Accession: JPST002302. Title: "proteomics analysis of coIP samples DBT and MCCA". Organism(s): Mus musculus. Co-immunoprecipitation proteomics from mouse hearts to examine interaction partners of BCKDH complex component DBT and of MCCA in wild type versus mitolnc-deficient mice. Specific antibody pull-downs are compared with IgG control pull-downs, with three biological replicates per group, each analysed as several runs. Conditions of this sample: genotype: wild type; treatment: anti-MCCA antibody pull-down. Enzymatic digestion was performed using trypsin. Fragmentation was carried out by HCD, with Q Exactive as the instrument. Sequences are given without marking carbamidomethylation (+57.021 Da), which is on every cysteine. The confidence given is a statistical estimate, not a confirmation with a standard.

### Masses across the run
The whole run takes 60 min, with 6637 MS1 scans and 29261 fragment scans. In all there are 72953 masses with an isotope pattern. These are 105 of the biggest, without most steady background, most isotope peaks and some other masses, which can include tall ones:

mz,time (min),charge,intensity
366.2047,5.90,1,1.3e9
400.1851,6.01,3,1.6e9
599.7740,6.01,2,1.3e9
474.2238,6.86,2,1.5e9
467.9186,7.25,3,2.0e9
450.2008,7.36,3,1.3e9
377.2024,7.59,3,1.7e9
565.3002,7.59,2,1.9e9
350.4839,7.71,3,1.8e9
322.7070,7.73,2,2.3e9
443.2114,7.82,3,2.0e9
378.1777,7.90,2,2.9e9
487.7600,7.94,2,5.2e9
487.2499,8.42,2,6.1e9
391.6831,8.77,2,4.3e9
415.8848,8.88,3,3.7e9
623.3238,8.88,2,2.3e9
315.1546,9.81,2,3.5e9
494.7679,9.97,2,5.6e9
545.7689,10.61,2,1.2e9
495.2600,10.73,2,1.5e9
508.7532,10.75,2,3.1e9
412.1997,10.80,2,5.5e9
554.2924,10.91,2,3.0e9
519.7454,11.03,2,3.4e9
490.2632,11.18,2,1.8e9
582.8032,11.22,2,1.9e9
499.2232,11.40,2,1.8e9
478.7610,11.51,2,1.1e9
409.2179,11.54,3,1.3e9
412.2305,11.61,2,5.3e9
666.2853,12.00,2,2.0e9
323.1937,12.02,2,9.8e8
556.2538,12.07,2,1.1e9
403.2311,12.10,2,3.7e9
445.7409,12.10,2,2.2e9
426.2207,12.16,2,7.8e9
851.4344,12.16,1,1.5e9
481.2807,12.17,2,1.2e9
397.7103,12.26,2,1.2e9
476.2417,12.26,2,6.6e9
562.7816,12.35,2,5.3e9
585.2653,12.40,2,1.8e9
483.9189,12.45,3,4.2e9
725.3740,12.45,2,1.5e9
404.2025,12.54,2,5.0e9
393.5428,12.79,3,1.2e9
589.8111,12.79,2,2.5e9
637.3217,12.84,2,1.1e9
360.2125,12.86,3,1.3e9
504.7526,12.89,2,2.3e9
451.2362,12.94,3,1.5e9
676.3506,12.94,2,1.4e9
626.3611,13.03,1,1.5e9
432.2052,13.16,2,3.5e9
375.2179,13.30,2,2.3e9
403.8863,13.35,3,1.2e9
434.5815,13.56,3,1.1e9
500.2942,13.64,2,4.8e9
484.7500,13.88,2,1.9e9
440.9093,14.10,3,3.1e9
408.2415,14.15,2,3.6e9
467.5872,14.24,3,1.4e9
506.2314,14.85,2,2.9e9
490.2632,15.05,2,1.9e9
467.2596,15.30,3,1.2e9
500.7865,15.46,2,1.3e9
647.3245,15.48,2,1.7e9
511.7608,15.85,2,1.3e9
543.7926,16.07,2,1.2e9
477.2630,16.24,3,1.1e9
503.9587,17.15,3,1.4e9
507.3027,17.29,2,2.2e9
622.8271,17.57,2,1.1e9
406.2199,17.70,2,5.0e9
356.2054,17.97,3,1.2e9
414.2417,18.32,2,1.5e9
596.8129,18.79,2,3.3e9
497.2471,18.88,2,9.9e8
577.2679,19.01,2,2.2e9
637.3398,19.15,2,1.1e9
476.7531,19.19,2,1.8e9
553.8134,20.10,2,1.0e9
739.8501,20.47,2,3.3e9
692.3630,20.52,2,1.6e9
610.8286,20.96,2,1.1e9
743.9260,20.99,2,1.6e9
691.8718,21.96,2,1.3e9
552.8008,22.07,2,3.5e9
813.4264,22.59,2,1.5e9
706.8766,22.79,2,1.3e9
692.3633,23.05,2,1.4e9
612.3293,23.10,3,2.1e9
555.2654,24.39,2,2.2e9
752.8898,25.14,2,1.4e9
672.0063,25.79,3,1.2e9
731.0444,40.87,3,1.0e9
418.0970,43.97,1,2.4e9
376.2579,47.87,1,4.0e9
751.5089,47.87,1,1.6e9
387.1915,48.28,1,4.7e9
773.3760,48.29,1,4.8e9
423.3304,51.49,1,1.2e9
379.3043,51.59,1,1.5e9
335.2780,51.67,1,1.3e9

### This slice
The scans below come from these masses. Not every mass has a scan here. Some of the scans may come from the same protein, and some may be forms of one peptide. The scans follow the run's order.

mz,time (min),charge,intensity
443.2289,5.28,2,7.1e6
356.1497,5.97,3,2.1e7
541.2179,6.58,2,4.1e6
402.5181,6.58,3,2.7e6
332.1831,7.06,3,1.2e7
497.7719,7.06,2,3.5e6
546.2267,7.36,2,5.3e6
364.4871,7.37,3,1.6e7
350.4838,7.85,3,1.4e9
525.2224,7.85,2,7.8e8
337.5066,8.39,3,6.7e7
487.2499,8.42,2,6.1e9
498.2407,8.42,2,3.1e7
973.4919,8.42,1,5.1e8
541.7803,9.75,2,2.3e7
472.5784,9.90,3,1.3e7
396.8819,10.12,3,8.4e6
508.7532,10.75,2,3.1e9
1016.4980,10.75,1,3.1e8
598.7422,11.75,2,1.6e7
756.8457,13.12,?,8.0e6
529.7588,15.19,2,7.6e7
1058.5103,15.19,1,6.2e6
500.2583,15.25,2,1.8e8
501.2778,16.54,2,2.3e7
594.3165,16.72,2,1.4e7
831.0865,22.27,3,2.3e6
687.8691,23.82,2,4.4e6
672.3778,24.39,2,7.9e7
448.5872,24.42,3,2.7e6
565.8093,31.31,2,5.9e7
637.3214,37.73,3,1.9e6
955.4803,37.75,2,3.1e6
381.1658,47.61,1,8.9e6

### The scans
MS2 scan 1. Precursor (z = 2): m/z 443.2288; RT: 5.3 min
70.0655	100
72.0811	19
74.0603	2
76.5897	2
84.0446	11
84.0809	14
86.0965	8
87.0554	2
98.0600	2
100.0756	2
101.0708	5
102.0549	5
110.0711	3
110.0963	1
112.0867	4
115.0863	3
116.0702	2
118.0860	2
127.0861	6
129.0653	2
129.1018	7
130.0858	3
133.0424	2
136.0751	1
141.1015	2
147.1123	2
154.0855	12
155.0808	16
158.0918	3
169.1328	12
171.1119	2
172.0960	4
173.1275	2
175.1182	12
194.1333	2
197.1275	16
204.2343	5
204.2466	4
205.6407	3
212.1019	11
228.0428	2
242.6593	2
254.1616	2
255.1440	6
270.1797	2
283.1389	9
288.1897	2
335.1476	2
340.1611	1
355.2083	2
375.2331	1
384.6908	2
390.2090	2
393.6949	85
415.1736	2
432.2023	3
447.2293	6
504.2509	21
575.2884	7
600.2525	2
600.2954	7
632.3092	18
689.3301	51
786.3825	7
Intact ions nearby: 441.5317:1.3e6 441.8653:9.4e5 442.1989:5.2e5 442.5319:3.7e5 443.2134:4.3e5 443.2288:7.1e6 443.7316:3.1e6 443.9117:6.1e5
Identified fragments:
70.0655,immonium P
72.0811,immonium V
101.0708,internal GA-CO
112.0867,immonium R-NH3
127.0861,internal PG-CO
129.0653,internal GA
155.0808,internal PG
158.0918,y1-NH3
169.1328,a2
175.1182,y1
197.1275,b2
212.1019,internal PGG
283.1389,internal PGGA
340.1611,internal PGGAG
384.6908,y10-H2O++
390.2090,y4
393.6949,y10++
447.2293,y5
504.2509,y6
575.2884,y7
632.3092,y8
689.3301,y9
786.3825,y10
Leading candidate: VPGGAGGGSAR
Confidence: secure
Alternatives: none

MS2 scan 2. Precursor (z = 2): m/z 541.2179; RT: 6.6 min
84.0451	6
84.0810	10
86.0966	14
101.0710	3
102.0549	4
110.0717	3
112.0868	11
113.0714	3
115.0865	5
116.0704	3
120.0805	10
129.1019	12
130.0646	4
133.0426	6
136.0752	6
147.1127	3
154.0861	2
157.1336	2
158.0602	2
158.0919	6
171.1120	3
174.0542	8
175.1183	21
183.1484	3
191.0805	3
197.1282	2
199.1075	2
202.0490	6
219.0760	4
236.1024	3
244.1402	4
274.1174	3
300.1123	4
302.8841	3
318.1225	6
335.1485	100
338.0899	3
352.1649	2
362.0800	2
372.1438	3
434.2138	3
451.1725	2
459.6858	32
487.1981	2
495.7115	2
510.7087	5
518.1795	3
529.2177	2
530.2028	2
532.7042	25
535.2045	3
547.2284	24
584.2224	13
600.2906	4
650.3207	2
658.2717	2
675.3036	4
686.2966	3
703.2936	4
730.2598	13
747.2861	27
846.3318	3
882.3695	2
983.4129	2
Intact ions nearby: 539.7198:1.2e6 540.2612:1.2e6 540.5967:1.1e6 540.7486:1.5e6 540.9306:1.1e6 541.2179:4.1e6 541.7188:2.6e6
Identified fragments:
112.0868,immonium R-NH3
133.0426,immonium C(cam)
158.0919,y1-NH3
175.1183,y1
191.0805,a1
274.1174,y4++
318.1225,y2-NH3
335.1485,y2
352.1649,y5++
518.1795,b3-NH3
529.2177,y4-H2O
530.2028,y4-NH3
532.7042,p-NH3++
535.2045,b3
547.2284,y4
686.2966,y5-NH3
730.2598,b5-NH3
747.2861,b5
846.3318,y6-NH3
Leading candidate: W(+31.99)CRPDCR
Confidence: probable
Alternatives: none
Protein: Keratin-associated protein 9-3 (Krtap9-3, Q3V2C1) (or a close relative), a common contaminant

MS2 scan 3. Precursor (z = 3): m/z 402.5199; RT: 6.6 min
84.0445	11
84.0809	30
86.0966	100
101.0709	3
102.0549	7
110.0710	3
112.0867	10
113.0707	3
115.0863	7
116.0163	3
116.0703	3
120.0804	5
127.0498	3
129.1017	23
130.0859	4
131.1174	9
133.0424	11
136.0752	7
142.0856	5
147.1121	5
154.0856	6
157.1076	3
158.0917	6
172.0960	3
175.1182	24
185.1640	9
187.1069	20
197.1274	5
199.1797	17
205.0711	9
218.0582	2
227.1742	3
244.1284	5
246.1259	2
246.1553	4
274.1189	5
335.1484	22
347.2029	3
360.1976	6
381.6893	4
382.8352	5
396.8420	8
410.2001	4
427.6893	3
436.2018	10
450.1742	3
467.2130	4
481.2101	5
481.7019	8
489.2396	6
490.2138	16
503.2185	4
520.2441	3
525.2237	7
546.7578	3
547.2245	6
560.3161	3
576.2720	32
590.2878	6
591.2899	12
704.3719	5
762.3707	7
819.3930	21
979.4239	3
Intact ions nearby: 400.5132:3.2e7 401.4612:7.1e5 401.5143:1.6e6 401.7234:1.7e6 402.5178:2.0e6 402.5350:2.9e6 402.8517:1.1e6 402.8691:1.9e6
Relative to scan 2, the neutral mass is about 124.12 Da heavier. Shared peaks include that scan's y1, y2, y4 and y4++.
Identified fragments:
112.0867,immonium R-NH3
133.0424,immonium C(cam)
157.1076,y1-H2O
158.0917,y1-NH3
172.0960,b2++
175.1182,y1
274.1189,y4++
335.1484,y2
396.8420,p-NH3+++
427.6893,b6-NH3++
436.2018,b6++
450.1742,y3
503.2185,b3
525.2237,y7++
547.2245,y4
Leading candidate: RWCRPDCR
Confidence: secure
Alternatives: none
Protein: Keratin-associated protein 9-3 (Krtap9-3, Q3V2C1) (or a close relative), a common contaminant

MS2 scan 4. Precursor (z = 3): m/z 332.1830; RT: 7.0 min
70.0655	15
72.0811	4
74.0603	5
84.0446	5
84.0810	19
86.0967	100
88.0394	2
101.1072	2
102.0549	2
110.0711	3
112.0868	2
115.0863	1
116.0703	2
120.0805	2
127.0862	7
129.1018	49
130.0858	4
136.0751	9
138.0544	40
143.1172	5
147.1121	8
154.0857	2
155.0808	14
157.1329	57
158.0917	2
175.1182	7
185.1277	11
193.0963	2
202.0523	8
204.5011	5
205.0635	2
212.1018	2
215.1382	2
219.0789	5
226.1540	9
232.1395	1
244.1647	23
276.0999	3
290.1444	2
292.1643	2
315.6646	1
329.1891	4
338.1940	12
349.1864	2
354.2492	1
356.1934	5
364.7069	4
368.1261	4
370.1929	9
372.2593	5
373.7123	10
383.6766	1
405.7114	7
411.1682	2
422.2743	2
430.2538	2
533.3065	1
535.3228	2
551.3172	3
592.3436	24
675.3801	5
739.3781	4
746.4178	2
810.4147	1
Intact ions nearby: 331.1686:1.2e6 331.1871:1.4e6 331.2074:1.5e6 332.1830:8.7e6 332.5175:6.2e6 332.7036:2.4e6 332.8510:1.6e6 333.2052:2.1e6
Identified fragments:
70.0655,immonium P
74.0603,y1++
84.0810,immonium K-NH3
86.0967,immonium L/I
101.1072,immonium K
129.1018,y1-H2O
130.0858,y1-NH3
136.0751,immonium Y
147.1121,y1
157.1329,a2
185.1277,b2
205.0635,internal M(+15.99)G
219.0789,internal AM(+15.99)
226.1540,y2-H2O
244.1647,y2
276.0999,internal AM(+15.99)G
292.1643,internal YK
338.1940,y6-CH4SO++
349.1864,internal GYK
354.2492,y3-H2O
368.1261,internal M(+15.99)GY
370.1929,y6++
372.2593,y3
373.7123,y7-CH4SO++
405.7114,y7++
535.3228,y4
592.3436,y5
675.3801,y6-CH4SO
739.3781,y6
746.4178,y7-CH4SO
810.4147,y7
Leading candidate: ALAM(+15.99)GYKPK
Confidence: secure
Alternatives: none
Protein: Trifunctional enzyme subunit beta, mitochondrial (Hadhb, Q99JY0)

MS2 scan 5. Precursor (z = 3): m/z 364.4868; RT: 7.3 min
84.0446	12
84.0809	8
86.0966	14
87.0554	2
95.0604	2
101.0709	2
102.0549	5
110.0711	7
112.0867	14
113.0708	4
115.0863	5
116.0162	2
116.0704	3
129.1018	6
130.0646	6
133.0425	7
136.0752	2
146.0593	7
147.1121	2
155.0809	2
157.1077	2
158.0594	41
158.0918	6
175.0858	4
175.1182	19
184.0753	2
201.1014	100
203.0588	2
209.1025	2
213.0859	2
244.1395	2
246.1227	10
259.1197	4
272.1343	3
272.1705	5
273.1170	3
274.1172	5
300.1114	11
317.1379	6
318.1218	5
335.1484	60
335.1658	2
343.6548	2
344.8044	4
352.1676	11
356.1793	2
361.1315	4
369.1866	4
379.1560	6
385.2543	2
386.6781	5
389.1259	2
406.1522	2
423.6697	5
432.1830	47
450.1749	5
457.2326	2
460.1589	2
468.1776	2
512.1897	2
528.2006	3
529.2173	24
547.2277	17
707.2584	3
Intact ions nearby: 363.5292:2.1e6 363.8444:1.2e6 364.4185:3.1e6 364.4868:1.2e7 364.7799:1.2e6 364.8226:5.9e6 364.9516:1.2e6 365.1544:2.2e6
Compared with scan 2, the neutral mass is about 10.02 Da heavier. Recurring here: scan 2's y1, y2, y4, y4++ and y5++.
Identified fragments:
112.0867,immonium R-NH3
133.0425,immonium C(cam)
157.1077,y1-H2O
158.0918,y1-NH3
175.1182,y1
201.1014,a1
213.0859,internal PD
273.1170,b3++
274.1172,y4++
317.1379,y2-H2O
318.1218,y2-NH3
335.1484,y2
343.6548,y5-NH3++
352.1676,y5++
361.1315,a2
369.1866,internal RPD
379.1560,b5++
389.1259,b2
423.6697,y6-NH3++
432.1830,y6++
450.1749,y3
528.2006,b3-NH3
529.2173,y4-H2O
547.2277,y4
Leading candidate: (+42.01)-WCRPDCR
Confidence: probable
Alternatives: none
Protein: Keratin-associated protein 9-3 (Krtap9-3, Q3V2C1) (or a close relative), a common contaminant

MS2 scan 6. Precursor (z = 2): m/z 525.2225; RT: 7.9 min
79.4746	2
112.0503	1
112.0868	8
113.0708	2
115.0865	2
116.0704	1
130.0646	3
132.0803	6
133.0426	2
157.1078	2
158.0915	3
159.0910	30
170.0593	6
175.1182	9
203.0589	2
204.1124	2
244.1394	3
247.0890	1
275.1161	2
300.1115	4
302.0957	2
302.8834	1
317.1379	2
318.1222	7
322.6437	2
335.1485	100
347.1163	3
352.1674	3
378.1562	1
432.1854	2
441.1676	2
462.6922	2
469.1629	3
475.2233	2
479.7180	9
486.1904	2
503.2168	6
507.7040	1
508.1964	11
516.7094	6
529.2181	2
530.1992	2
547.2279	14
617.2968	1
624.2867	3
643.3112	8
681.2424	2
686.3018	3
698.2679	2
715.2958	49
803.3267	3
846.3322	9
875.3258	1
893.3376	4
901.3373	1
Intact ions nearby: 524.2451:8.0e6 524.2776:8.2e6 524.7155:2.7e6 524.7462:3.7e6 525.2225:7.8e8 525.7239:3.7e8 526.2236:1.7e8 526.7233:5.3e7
Compared with scan 2, this peptide measures about 31.99 Da lighter. Recurring here: scan 2's y1, y2, y4 and y5++. Moved by the same mass: scan 2's b3 to 503.2168, b5 to 715.2958.
Identified fragments:
112.0868,immonium R-NH3
133.0426,immonium C(cam)
157.1078,y1-H2O
158.0915,y1-NH3
159.0910,immonium W
175.1182,y1
317.1379,y2-H2O
318.1222,y2-NH3
335.1485,y2
347.1163,b2
352.1674,y5++
432.1854,y6++
475.2233,a3
486.1904,b3-NH3
503.2168,b3
516.7094,p-NH3++
529.2181,y4-H2O
530.1992,y4-NH3
547.2279,y4
686.3018,y5-NH3
698.2679,b5-NH3
715.2958,b5
846.3322,y6-NH3
875.3258,b6
Leading candidate: WCRPDCR
Confidence: secure
Alternatives: none
Protein: Keratin-associated protein 9-3 (Krtap9-3, Q3V2C1) (or a close relative), a common contaminant

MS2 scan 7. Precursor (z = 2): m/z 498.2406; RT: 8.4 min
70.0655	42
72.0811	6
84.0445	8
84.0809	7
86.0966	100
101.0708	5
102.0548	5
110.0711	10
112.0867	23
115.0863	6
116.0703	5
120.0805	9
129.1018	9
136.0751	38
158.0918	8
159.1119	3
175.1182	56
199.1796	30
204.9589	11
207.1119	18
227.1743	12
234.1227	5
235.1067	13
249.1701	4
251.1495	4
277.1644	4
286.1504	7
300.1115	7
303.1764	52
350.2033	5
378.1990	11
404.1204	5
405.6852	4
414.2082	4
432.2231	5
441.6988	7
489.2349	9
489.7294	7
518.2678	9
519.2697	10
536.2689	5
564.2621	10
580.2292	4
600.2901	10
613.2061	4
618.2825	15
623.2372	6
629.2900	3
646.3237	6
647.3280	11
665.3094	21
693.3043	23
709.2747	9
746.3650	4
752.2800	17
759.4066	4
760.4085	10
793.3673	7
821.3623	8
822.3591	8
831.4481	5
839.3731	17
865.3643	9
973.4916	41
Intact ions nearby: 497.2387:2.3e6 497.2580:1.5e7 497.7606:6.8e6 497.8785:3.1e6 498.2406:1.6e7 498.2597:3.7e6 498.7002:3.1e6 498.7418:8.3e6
Identified fragments:
84.0445,immonium E-H2O
86.0966,immonium L/I
101.0708,immonium Q
102.0548,immonium E
112.0867,immonium R-NH3
158.0918,y1-NH3
175.1182,y1
199.1796,a2
227.1743,b2
286.1504,y2-NH3
303.1764,y2
350.2033,a3
378.1990,b3
414.2082,y3-H2O
432.2231,y3
441.6988,y7++
489.2349,p-H2O++
489.7294,p-NH3++
536.2689,a5
564.2621,b5
618.2825,y5
665.3094,a6
693.3043,b6
752.2800,y6-NH3
793.3673,a7
821.3623,b7
822.3591,b7 isotope
865.3643,y7-NH3
Leading candidate: LLEGEEQR and a sodium ion in place of a proton (+21.982 Da), position not fixed by the fragments
Confidence: probable
Alternatives: none

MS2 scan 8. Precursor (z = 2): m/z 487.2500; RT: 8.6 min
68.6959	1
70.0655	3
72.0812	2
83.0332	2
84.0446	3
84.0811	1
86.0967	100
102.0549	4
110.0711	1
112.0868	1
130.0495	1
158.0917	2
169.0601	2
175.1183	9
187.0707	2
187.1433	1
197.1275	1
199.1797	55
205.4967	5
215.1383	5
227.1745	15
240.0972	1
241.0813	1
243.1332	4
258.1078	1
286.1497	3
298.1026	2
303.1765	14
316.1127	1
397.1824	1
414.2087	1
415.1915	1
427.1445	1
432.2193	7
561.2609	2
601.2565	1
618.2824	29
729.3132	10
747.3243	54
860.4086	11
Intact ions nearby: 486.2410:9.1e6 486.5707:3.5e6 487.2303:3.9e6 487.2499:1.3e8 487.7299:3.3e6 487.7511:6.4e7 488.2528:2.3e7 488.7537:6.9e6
Against scan 7, this peptide measures about 21.98 Da lighter. Recurring here: that scan's b2, y1, y2, y3 and y5.
Identified fragments:
84.0446,immonium E-H2O
86.0967,immonium L/I
102.0549,immonium E
112.0868,immonium R-NH3
158.0917,y1-NH3
169.0601,internal EG-H2O
175.1183,y1
187.0707,internal EG
199.1797,a2
215.1383,internal LE-CO
227.1745,b2
240.0972,internal EQ-H2O
243.1332,internal LE
258.1078,internal EQ
286.1497,y2-NH3
298.1026,internal EGE-H2O
303.1765,y2
316.1127,internal EGE
414.2087,y3-H2O
415.1915,y3-NH3
432.2193,y3
561.2609,y4
601.2565,y5-NH3
618.2824,y5
729.3132,y6-H2O
747.3243,y6
860.4086,y7
Leading candidate: LLEGEEQR
Confidence: secure
Alternatives: none

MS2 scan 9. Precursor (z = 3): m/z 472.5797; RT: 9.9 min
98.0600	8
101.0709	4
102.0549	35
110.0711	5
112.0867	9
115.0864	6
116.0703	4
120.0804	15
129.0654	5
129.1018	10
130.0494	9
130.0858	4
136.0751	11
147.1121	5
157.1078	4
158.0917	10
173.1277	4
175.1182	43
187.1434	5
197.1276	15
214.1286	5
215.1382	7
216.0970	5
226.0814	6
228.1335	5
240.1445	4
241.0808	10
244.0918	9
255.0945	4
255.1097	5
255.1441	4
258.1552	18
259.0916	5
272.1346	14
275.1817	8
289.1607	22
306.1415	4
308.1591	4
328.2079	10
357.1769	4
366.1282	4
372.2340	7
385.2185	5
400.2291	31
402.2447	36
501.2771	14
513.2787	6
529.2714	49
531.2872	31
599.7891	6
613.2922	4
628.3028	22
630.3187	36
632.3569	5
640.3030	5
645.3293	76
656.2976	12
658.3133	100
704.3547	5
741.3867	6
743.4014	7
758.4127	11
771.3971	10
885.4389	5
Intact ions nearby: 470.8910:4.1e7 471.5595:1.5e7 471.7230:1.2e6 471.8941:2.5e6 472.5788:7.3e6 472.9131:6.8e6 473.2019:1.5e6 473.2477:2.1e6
Identified fragments:
101.0709,immonium Q
102.0549,immonium E
112.0867,immonium R-NH3
157.1078,y1-H2O
158.0917,y1-NH3
175.1182,y1
187.1434,a2
197.1276,b2-H2O
215.1382,b2
216.0970,internal EN-CO
226.0814,internal EN-H2O
228.1335,internal LN
244.0918,internal EN
272.1346,y2-NH3
289.1607,y2
357.1769,internal LEN
385.2185,y3-NH3
402.2447,y3
501.2771,a4
513.2787,y4-H2O
529.2714,b4
531.2872,y4
628.3028,y5-NH3
645.3293,y5
743.4014,a6
771.3971,b6
885.4389,b7
Leading candidate: TIQWLENELNR
Confidence: favoured
Alternatives: TIQWELNELNR (outside chance)
Two adjacent residues could be the other way round.
Protein: Kinesin-1 heavy chain (Kif5b, Q61768), if the peptide is right

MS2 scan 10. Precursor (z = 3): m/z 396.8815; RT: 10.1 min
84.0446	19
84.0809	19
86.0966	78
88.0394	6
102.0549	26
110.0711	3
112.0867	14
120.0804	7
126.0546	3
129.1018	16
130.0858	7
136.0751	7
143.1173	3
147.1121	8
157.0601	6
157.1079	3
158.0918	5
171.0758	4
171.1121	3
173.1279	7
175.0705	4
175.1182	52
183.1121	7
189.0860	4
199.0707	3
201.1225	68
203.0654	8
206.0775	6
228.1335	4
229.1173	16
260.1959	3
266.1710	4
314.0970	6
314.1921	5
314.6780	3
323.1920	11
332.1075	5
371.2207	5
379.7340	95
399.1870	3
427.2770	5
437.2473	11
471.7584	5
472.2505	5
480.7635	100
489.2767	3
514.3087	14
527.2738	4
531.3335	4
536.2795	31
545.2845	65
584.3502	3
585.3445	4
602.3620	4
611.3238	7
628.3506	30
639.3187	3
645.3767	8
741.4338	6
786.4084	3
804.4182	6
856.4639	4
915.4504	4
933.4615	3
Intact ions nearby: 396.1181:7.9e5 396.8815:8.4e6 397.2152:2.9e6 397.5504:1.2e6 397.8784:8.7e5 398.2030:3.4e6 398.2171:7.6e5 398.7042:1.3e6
Identified fragments:
84.0446,immonium E-H2O
86.0966,immonium L/I
88.0394,immonium D
102.0549,immonium E
112.0867,immonium R-NH3
157.1079,y1-H2O
158.0918,y1-NH3
175.0705,internal SD-CO
175.1182,y1
201.1225,a2
203.0654,internal SD
228.1335,internal IN
229.1173,b2
266.1710,y4++
314.0970,internal ESD-H2O
314.1921,y2-NH3
314.6780,y5-NH3++
323.1920,y5++
332.1075,internal ESD
371.2207,y6-NH3++
379.7340,y6++
427.2770,y3-NH3
437.2473,y7++
471.7584,y8-H2O++
472.2505,y8-NH3++
480.7635,y8++
514.3087,y4-NH3
531.3335,y4
536.2795,y9-H2O++
545.2845,y9++
628.3506,y5-NH3
645.3767,y5
741.4338,y6-NH3
856.4639,y7-NH3
Leading candidate: VESDINSLRR
Confidence: uncertain
Alternatives: VESDINSIRR (uncertain)
Mass alone cannot separate the I and L versions.

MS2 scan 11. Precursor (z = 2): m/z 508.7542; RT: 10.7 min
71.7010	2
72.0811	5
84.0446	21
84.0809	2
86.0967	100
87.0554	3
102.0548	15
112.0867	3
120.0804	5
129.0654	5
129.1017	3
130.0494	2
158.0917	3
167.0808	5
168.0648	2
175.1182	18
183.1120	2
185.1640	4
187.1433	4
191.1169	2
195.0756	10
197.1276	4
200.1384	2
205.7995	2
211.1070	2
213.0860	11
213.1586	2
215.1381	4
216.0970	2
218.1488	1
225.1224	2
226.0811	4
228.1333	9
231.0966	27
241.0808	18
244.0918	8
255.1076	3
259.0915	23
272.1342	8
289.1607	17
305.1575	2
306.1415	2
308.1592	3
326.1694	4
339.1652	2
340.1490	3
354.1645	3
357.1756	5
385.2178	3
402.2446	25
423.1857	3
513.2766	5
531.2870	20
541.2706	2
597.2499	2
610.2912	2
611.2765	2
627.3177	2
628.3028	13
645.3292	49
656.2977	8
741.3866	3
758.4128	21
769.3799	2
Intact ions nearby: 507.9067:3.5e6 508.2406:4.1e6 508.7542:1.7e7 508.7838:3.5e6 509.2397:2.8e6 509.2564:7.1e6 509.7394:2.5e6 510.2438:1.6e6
Identified fragments:
84.0446,immonium E-H2O
86.0967,immonium L/I
87.0554,immonium N
102.0548,a1
112.0867,immonium R-NH3
158.0917,y1-NH3
175.1182,y1
200.1384,internal IN-CO
216.0970,internal NE-CO
226.0811,internal NE-H2O
228.1333,internal IN
231.0966,a2
241.0808,b2-H2O
244.0918,internal NE
259.0915,b2
272.1342,y2-NH3
289.1607,y2
339.1652,internal EIN-H2O
354.1645,b3-H2O
357.1756,internal EIN
385.2178,y3-NH3
402.2446,y3
513.2766,y4-H2O
531.2870,y4
597.2499,b5-H2O
627.3177,y5-H2O
628.3028,y5-NH3
645.3292,y5
741.3866,y6-NH3
758.4128,y6
Leading candidate: EEINELNR
Confidence: secure
Alternatives: none

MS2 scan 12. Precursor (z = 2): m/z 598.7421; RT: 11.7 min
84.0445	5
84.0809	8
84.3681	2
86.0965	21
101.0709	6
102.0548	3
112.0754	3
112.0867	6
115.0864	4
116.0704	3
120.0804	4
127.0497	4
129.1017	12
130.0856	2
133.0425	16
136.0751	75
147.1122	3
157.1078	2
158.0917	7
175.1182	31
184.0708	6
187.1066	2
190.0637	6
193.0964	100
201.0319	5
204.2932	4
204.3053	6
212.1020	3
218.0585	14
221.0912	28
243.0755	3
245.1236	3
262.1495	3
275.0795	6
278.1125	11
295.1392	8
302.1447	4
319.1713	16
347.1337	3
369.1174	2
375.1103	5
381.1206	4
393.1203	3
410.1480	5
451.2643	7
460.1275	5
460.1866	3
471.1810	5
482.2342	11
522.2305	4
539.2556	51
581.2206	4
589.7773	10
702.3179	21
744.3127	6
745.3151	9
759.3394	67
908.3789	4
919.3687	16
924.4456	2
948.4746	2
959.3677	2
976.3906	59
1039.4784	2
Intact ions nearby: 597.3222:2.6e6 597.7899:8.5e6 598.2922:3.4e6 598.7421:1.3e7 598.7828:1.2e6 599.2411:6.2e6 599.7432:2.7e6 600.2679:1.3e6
Identified fragments:
112.0867,immonium R-NH3
133.0425,immonium C(cam)
136.0751,immonium Y
157.1078,y1-H2O
158.0917,y1-NH3
175.1182,y1
190.0637,internal GC-CO
193.0964,a2
218.0585,internal GC
221.0912,b2
245.1236,y2-NH3
262.1495,y2
275.0795,internal GCG
278.1125,b3
302.1447,y3-NH3
319.1713,y3
381.1206,internal YGC
460.1866,y8++
482.2342,y4
522.2305,y5-NH3
539.2556,y5
919.3687,y8
959.3677,y9-NH3
976.3906,y9
Leading candidate: GYGYGCGYGSR
Confidence: secure
Alternatives: none
Protein: Keratin-associated protein 6-5 (Krtap6-5, Q925H3) (or a close relative), a common contaminant

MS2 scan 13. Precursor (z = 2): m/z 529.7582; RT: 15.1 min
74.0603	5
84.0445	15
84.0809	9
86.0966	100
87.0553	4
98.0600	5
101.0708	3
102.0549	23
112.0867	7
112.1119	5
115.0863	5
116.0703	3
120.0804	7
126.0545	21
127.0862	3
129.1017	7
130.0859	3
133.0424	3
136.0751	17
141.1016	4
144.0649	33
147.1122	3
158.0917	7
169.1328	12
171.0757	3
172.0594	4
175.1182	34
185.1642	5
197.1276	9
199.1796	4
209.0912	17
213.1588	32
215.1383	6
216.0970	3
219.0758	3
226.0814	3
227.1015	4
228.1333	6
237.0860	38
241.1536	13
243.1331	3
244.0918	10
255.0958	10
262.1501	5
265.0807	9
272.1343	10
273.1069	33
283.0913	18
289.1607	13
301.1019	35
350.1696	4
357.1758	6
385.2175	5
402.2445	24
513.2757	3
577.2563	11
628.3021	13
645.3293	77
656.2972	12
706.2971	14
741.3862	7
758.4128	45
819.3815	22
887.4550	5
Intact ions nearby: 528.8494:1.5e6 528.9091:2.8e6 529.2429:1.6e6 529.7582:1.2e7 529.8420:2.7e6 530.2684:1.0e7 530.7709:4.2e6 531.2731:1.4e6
Relative to scan 11, this peptide measures about 42.01 Da heavier. The peaks in common include that scan's y1, y2, y3, y5 and y6. Moved by the same mass: that scan's b2 to 301.1019.
Identified fragments:
84.0445,immonium E-H2O
86.0966,immonium L/I
87.0553,immonium N
102.0549,immonium E
112.0867,immonium R-NH3
144.0649,a1
158.0917,y1-NH3
172.0594,b1
175.1182,y1
215.1383,internal EI-CO
216.0970,internal NE-CO
226.0814,internal NE-H2O
228.1333,internal IN
243.1331,internal EI
244.0918,internal NE
272.1343,y2-NH3
273.1069,a2
283.0913,b2-H2O
289.1607,y2
301.1019,b2
357.1758,internal EIN
385.2175,y3-NH3
402.2445,y3
513.2757,y4-H2O
628.3021,y5-NH3
645.3293,y5
741.3862,y6-NH3
758.4128,y6
887.4550,y7
Leading candidate: (+42.01)-EEINELNR
Confidence: probable
Alternatives: none

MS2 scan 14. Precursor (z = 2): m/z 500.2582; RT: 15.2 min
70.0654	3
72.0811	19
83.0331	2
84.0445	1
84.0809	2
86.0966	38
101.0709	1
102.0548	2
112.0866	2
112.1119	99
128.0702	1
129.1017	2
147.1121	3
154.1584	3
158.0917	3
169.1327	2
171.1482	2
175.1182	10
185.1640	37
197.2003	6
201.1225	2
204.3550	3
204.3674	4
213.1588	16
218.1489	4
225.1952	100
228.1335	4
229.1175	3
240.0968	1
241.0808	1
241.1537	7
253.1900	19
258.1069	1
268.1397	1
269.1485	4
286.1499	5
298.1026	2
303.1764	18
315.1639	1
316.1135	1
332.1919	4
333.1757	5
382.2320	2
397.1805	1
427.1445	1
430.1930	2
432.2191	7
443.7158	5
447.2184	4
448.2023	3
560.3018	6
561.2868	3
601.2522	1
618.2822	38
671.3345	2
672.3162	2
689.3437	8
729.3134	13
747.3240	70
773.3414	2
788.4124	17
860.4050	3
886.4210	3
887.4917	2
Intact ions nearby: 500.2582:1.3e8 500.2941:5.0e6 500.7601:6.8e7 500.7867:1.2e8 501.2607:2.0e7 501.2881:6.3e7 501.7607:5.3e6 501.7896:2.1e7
Compared with scan 8, this peptide measures about 26.02 Da heavier. The peaks in common include scan 8's y1, y2, y3, y5, y6 and y7. Shifted by that mass: that scan's b2 to 253.1900.
Identified fragments:
84.0445,immonium E-H2O
86.0966,immonium L/I
101.0709,immonium Q
102.0548,immonium E
112.0866,immonium R-NH3
112.1119,a1
158.0917,y1-NH3
175.1182,y1
225.1952,a2
240.0968,internal EQ-H2O
253.1900,b2
258.1069,internal EQ
286.1499,y2-NH3
298.1026,internal EGE-H2O
303.1764,y2
316.1135,internal EGE
382.2320,b3
432.2191,y3
601.2522,y5-NH3
618.2822,y5
729.3134,y6-H2O
747.3240,y6
860.4050,y7
Leading candidate: (+26.02)-LLEGEEQR
Confidence: favoured
Alternatives: none

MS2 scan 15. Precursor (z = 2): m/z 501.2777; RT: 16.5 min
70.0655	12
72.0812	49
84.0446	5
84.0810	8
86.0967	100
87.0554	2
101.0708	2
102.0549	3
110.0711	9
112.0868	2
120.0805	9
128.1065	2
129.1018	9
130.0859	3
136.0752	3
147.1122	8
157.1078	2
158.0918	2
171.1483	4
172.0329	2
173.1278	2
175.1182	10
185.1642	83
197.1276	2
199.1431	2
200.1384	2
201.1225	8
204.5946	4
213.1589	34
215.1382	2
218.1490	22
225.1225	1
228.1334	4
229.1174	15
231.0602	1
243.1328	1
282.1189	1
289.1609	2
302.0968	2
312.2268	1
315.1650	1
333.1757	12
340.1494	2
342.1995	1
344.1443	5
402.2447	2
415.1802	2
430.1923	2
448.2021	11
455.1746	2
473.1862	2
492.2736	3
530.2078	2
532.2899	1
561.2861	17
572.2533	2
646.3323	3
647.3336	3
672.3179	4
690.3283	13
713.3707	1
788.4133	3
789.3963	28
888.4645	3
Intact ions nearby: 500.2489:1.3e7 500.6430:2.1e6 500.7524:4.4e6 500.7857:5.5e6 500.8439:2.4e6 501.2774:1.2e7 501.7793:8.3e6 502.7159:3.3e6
Identified fragments:
72.0812,immonium V
84.0446,immonium E-H2O
84.0810,immonium K-NH3
86.0967,immonium L/I
102.0549,immonium E
129.1018,y1-H2O
130.0859,y1-NH3
147.1122,y1
171.1483,internal VV-CO
185.1642,a2
199.1431,internal VV
200.1384,y2-H2O
201.1225,y2-NH3
213.1589,b2
215.1382,internal EI-CO
218.1490,y2
225.1225,internal EI-H2O
229.1174,internal VE
231.0602,internal DN(+0.98)
243.1328,internal EI
302.0968,internal DN(+0.98)A
312.2268,b3
315.1650,y3-H2O
333.1757,y3
342.1995,internal VEI
344.1443,internal IDN(+0.98)
415.1802,internal IDN(+0.98)A
430.1923,y4-H2O
448.2021,y4
473.1862,internal EIDN(+0.98)
492.2736,p-H2O++
561.2861,y5
672.3179,y6-H2O
690.3283,y6
789.3963,y7
888.4645,y8
Leading candidate: LVVEIDN(+0.98)AK
Confidence: secure
Alternatives: none

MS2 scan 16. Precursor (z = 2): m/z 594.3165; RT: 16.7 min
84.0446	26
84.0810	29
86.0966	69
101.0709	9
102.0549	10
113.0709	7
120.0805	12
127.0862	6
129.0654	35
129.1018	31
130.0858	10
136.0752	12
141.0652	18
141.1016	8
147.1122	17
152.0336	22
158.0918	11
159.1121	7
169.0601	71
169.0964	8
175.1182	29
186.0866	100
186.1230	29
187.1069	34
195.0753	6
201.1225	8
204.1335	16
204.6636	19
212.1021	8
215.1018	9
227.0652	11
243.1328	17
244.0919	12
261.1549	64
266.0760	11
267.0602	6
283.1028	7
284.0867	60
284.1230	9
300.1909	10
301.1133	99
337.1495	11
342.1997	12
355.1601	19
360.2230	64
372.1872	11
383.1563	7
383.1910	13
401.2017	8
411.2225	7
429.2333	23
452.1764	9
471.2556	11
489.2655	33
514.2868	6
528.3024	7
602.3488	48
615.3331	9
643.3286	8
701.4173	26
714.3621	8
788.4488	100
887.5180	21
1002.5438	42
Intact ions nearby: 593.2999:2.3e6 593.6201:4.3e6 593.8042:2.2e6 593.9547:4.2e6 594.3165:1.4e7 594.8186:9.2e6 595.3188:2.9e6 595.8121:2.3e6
Identified fragments:
84.0446,immonium E-H2O
84.0810,immonium K-NH3
86.0966,immonium L/I
101.0709,immonium Q
102.0549,immonium E
129.1018,y1-H2O
130.0858,y1-NH3
147.1122,y1
158.0918,a2
169.0601,b2-NH3
186.0866,b2
186.1230,y2-H2O
187.1069,y2-NH3
204.1335,y2
215.1018,internal DV
243.1328,internal LE
244.0919,internal QD
261.1549,y3
283.1028,b3-H2O
284.0867,b3-NH3
300.1909,internal SVL
301.1133,b3
342.1997,internal VLE
360.2230,y4
383.1563,b4-NH3
401.2017,internal DVSV
429.2333,internal SVLE
471.2556,y5-H2O
489.2655,y5
602.3488,y6
701.4173,y7
788.4488,y8
887.5180,y9
1002.5438,y10
Leading candidate: GQDVSVLEVGGK
Confidence: secure
Alternatives: none
Protein: Myomesin 2 (Myom2, Q14BI5)

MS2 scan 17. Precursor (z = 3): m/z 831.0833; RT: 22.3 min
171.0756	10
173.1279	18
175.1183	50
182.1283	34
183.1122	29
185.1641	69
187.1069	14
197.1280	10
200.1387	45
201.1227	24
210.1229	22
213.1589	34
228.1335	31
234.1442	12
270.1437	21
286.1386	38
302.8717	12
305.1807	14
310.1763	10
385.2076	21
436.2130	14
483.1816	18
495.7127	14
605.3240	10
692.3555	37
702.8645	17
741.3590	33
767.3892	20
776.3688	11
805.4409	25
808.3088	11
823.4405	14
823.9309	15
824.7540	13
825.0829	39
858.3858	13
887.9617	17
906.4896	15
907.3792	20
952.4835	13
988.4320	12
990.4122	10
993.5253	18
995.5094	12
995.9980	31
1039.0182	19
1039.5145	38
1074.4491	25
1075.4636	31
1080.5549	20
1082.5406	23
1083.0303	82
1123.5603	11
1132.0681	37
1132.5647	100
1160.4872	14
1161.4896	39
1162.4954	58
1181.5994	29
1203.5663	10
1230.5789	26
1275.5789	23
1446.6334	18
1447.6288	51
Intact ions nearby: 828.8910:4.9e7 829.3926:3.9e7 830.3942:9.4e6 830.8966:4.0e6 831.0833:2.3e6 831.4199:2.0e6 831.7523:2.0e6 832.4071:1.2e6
Identified fragments:
175.1183,y1
200.1387,a2
210.1229,b2-H2O
228.1335,b2
310.1763,b3-NH3
702.8645,y11++
767.3892,y12++
823.9309,y13++
825.0829,p-H2O+++
887.9617,y14++
952.4835,y15++
995.9980,y16++
1039.5145,y17++
1083.0303,y18++
1123.5603,y19-H2O++
1132.5647,y19++
Leading candidate: QVVSSSEQLQ(+0.98)SCQTEIIELRR
Confidence: probable
Alternatives: QVVSSSEQLQSCQ(+0.98)TEIIELRR (outside chance)
Same sequence; the site is what is uncertain.

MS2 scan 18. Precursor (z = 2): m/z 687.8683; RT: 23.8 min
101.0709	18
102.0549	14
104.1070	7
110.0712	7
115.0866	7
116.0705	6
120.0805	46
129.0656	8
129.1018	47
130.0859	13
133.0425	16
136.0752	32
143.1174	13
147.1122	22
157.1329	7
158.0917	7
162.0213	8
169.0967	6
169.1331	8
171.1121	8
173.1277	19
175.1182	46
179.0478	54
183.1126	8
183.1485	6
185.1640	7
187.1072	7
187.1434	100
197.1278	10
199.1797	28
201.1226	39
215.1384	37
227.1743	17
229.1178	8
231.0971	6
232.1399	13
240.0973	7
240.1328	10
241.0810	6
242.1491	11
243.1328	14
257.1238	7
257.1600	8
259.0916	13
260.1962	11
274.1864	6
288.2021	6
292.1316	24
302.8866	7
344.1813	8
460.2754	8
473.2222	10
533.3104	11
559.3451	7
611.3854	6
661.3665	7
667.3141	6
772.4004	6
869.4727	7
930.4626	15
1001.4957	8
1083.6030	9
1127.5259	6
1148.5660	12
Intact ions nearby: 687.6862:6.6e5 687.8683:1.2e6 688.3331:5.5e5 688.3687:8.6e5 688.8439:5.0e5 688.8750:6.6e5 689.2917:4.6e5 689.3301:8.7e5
Identified fragments:
101.0709,immonium Q
102.0549,immonium E
133.0425,immonium C(cam)
179.0478,y1
187.1434,a2
197.1278,b2-H2O
215.1384,b2
292.1316,y2
344.1813,b3
473.2222,b4
533.3104,y4
661.3665,y5
772.4004,y6-NH3
1083.6030,b9
Leading candidate: TIEELQQKILC
Confidence: secure
Alternatives: none

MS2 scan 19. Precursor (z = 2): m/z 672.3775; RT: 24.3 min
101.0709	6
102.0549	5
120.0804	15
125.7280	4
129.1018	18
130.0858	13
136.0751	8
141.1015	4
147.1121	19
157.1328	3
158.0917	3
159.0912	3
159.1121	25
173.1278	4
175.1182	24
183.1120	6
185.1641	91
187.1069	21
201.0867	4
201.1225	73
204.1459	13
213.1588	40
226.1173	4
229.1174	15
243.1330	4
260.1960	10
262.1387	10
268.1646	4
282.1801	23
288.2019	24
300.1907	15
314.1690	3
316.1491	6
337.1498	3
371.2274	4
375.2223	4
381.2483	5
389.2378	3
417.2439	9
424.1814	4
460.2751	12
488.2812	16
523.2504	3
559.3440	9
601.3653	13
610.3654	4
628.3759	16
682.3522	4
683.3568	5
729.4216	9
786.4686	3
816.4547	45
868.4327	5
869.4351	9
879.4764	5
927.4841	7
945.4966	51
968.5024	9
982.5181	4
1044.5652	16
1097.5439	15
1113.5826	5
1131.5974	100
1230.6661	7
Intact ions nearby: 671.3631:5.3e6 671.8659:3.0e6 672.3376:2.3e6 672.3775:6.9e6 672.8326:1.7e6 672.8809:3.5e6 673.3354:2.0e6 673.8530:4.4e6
Identified fragments:
101.0709,immonium Q
102.0549,immonium E
158.0917,y1-NH3
159.1121,internal VS-CO
175.1182,y1
185.1641,a2
187.1069,internal VS
201.0867,internal AE
201.1225,internal VE-CO
213.1588,b2
229.1174,internal VE
243.1330,internal EI
282.1801,b3-H2O
288.2019,y2
300.1907,b3
314.1690,internal LAE
316.1491,internal SVE
381.2483,b4-H2O
417.2439,y3
488.2812,y4
601.3653,y5
729.4216,y6
816.4547,y7
927.4841,y8-H2O
945.4966,y8
1044.5652,y9
1113.5826,y10-H2O
1131.5974,y10
1230.6661,y11
Leading candidate: IVSVESQLAEIR
Confidence: secure
Alternatives: none

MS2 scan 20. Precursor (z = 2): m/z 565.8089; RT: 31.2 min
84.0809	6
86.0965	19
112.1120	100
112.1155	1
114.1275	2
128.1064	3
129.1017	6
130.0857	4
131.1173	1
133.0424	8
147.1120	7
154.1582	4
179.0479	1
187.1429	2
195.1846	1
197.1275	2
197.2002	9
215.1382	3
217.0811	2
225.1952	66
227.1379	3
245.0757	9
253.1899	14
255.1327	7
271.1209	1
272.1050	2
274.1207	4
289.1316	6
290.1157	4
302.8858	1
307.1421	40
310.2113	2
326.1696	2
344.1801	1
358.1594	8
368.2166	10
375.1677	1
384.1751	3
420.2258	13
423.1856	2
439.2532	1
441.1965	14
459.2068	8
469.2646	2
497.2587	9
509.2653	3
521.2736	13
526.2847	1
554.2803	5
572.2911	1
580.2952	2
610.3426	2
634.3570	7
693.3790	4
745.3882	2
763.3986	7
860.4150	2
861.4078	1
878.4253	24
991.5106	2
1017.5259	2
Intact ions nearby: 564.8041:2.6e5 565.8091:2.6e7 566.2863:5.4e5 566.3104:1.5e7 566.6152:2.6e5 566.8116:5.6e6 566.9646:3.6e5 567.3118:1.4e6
Identified fragments:
84.0809,immonium K-NH3
86.0965,immonium L/I
112.1120,a1
129.1017,y1-H2O
130.0857,y1-NH3
133.0424,immonium C(cam)
147.1120,y1
187.1429,internal LT-CO
197.1275,internal LT-H2O
215.1382,internal LT
217.0811,internal DE-CO
225.1952,a2
245.0757,internal DE
253.1899,b2
274.1207,internal LC
289.1316,y2-H2O
290.1157,y2-NH3
307.1421,y2
326.1696,internal ELT-H2O
344.1801,internal ELT
358.1594,internal LDE
368.2166,b3
375.1677,internal TLC
420.2258,y3
459.2068,internal DELT
469.2646,a4
497.2587,b4
521.2736,y4
610.3426,b5
634.3570,y5
693.3790,b6-H2O
745.3882,y6-H2O
763.3986,y6
860.4150,y7-H2O
878.4253,y7
991.5106,y8
Leading candidate: (+26.02)-ILDELTLCK
Confidence: favoured
Alternatives: none

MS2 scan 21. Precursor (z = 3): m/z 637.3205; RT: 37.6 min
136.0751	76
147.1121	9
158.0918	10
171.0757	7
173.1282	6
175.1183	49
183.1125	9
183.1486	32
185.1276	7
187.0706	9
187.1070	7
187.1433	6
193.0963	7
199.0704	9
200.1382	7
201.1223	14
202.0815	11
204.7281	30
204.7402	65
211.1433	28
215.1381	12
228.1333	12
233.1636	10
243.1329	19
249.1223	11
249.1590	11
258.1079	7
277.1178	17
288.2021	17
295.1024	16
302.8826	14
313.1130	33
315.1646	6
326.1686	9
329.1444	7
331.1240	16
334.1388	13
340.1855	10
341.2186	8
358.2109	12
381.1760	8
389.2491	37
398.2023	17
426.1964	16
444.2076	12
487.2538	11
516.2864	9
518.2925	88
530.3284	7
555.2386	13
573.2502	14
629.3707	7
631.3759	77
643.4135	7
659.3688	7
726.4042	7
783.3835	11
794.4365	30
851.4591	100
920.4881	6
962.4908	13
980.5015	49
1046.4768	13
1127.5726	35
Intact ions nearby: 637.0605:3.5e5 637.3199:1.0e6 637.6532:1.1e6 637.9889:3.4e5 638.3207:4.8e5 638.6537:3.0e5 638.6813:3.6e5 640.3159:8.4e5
Identified fragments:
136.0751,immonium Y
158.0918,y1-NH3
175.1183,y1
183.1486,internal PL-CO
187.0706,internal EG
187.1433,internal TL-CO
199.0704,b2-H2O
200.1382,internal NL-CO
202.0815,internal SN
211.1433,internal PL
215.1381,internal TL
228.1333,internal NL
243.1329,internal LE
249.1223,internal FE-CO
277.1178,internal FE
288.2021,y2
313.1130,b3-H2O
315.1646,internal SNL
331.1240,b3
334.1388,internal FEG
340.1855,internal LEP
358.2109,internal PLF
389.2491,y3
426.1964,b4-H2O
444.2076,b4
487.2538,internal EPLF
518.2925,y4
555.2386,b5-H2O
573.2502,b5
631.3759,y5
783.3835,b7
794.4365,y6
851.4591,y7
962.4908,y8-H2O
980.5015,y8
1127.5726,y9
Leading candidate: ESNLEPLFEGYIETLR
Confidence: secure
Alternatives: none

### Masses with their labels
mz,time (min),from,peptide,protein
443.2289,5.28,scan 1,VPGGAGGGSAR,-
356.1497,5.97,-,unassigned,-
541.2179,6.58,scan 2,W(+31.99)CRPDCR,"Krtap9-3 (or a close relative), a contaminant"
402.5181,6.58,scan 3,RWCRPDCR,"Krtap9-3 (or a close relative), a contaminant"
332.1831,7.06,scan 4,ALAM(+15.99)GYKPK,Hadhb
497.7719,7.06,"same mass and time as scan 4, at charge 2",ALAM(+15.99)GYKPK,Hadhb
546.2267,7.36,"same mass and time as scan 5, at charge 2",(+42.01)-WCRPDCR,"Krtap9-3 (or a close relative), a contaminant"
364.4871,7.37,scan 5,(+42.01)-WCRPDCR,"Krtap9-3 (or a close relative), a contaminant"
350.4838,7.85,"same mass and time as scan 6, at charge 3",WCRPDCR,"Krtap9-3 (or a close relative), a contaminant"
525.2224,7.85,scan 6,WCRPDCR,"Krtap9-3 (or a close relative), a contaminant"
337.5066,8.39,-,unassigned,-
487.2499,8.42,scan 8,LLEGEEQR,-
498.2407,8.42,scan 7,LLEGEEQR with a sodium ion in place of a proton (+21.982 Da) (unlocalised),-
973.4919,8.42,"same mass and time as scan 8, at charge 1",LLEGEEQR,-
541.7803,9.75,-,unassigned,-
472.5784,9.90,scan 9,TIQWLENELNR (uncertain),"Kif5b, if the peptide is right"
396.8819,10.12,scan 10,VESDINSLRR (I or L uncertain),-
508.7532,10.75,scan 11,EEINELNR,-
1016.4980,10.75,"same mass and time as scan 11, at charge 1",EEINELNR,-
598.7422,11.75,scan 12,GYGYGCGYGSR,"Krtap6-5 (or a close relative), a contaminant"
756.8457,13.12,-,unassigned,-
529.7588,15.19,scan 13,(+42.01)-EEINELNR,-
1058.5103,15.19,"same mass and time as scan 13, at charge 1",(+42.01)-EEINELNR,-
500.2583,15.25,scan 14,(+26.02)-LLEGEEQR (uncertain),-
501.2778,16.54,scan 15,LVVEIDN(+0.98)AK,-
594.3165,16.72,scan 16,GQDVSVLEVGGK,Myom2
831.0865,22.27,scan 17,QVVSSSEQLQ(+0.98)SCQTEIIELRR (site uncertain),-
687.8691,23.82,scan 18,TIEELQQKILC,-
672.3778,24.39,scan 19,IVSVESQLAEIR,-
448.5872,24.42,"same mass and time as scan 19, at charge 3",IVSVESQLAEIR,-
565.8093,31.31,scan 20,(+26.02)-ILDELTLCK (uncertain),-
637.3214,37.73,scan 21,ESNLEPLFEGYIETLR,-
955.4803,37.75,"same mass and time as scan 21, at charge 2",ESNLEPLFEGYIETLR,-
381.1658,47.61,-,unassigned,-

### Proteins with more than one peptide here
- Scans 2, 3, 5 and 6: 2 peptides of Keratin-associated protein 9-3 (Krtap9-3, Q3V2C1), a common contaminant. These scans cover residues 71-78 of its 136 residues.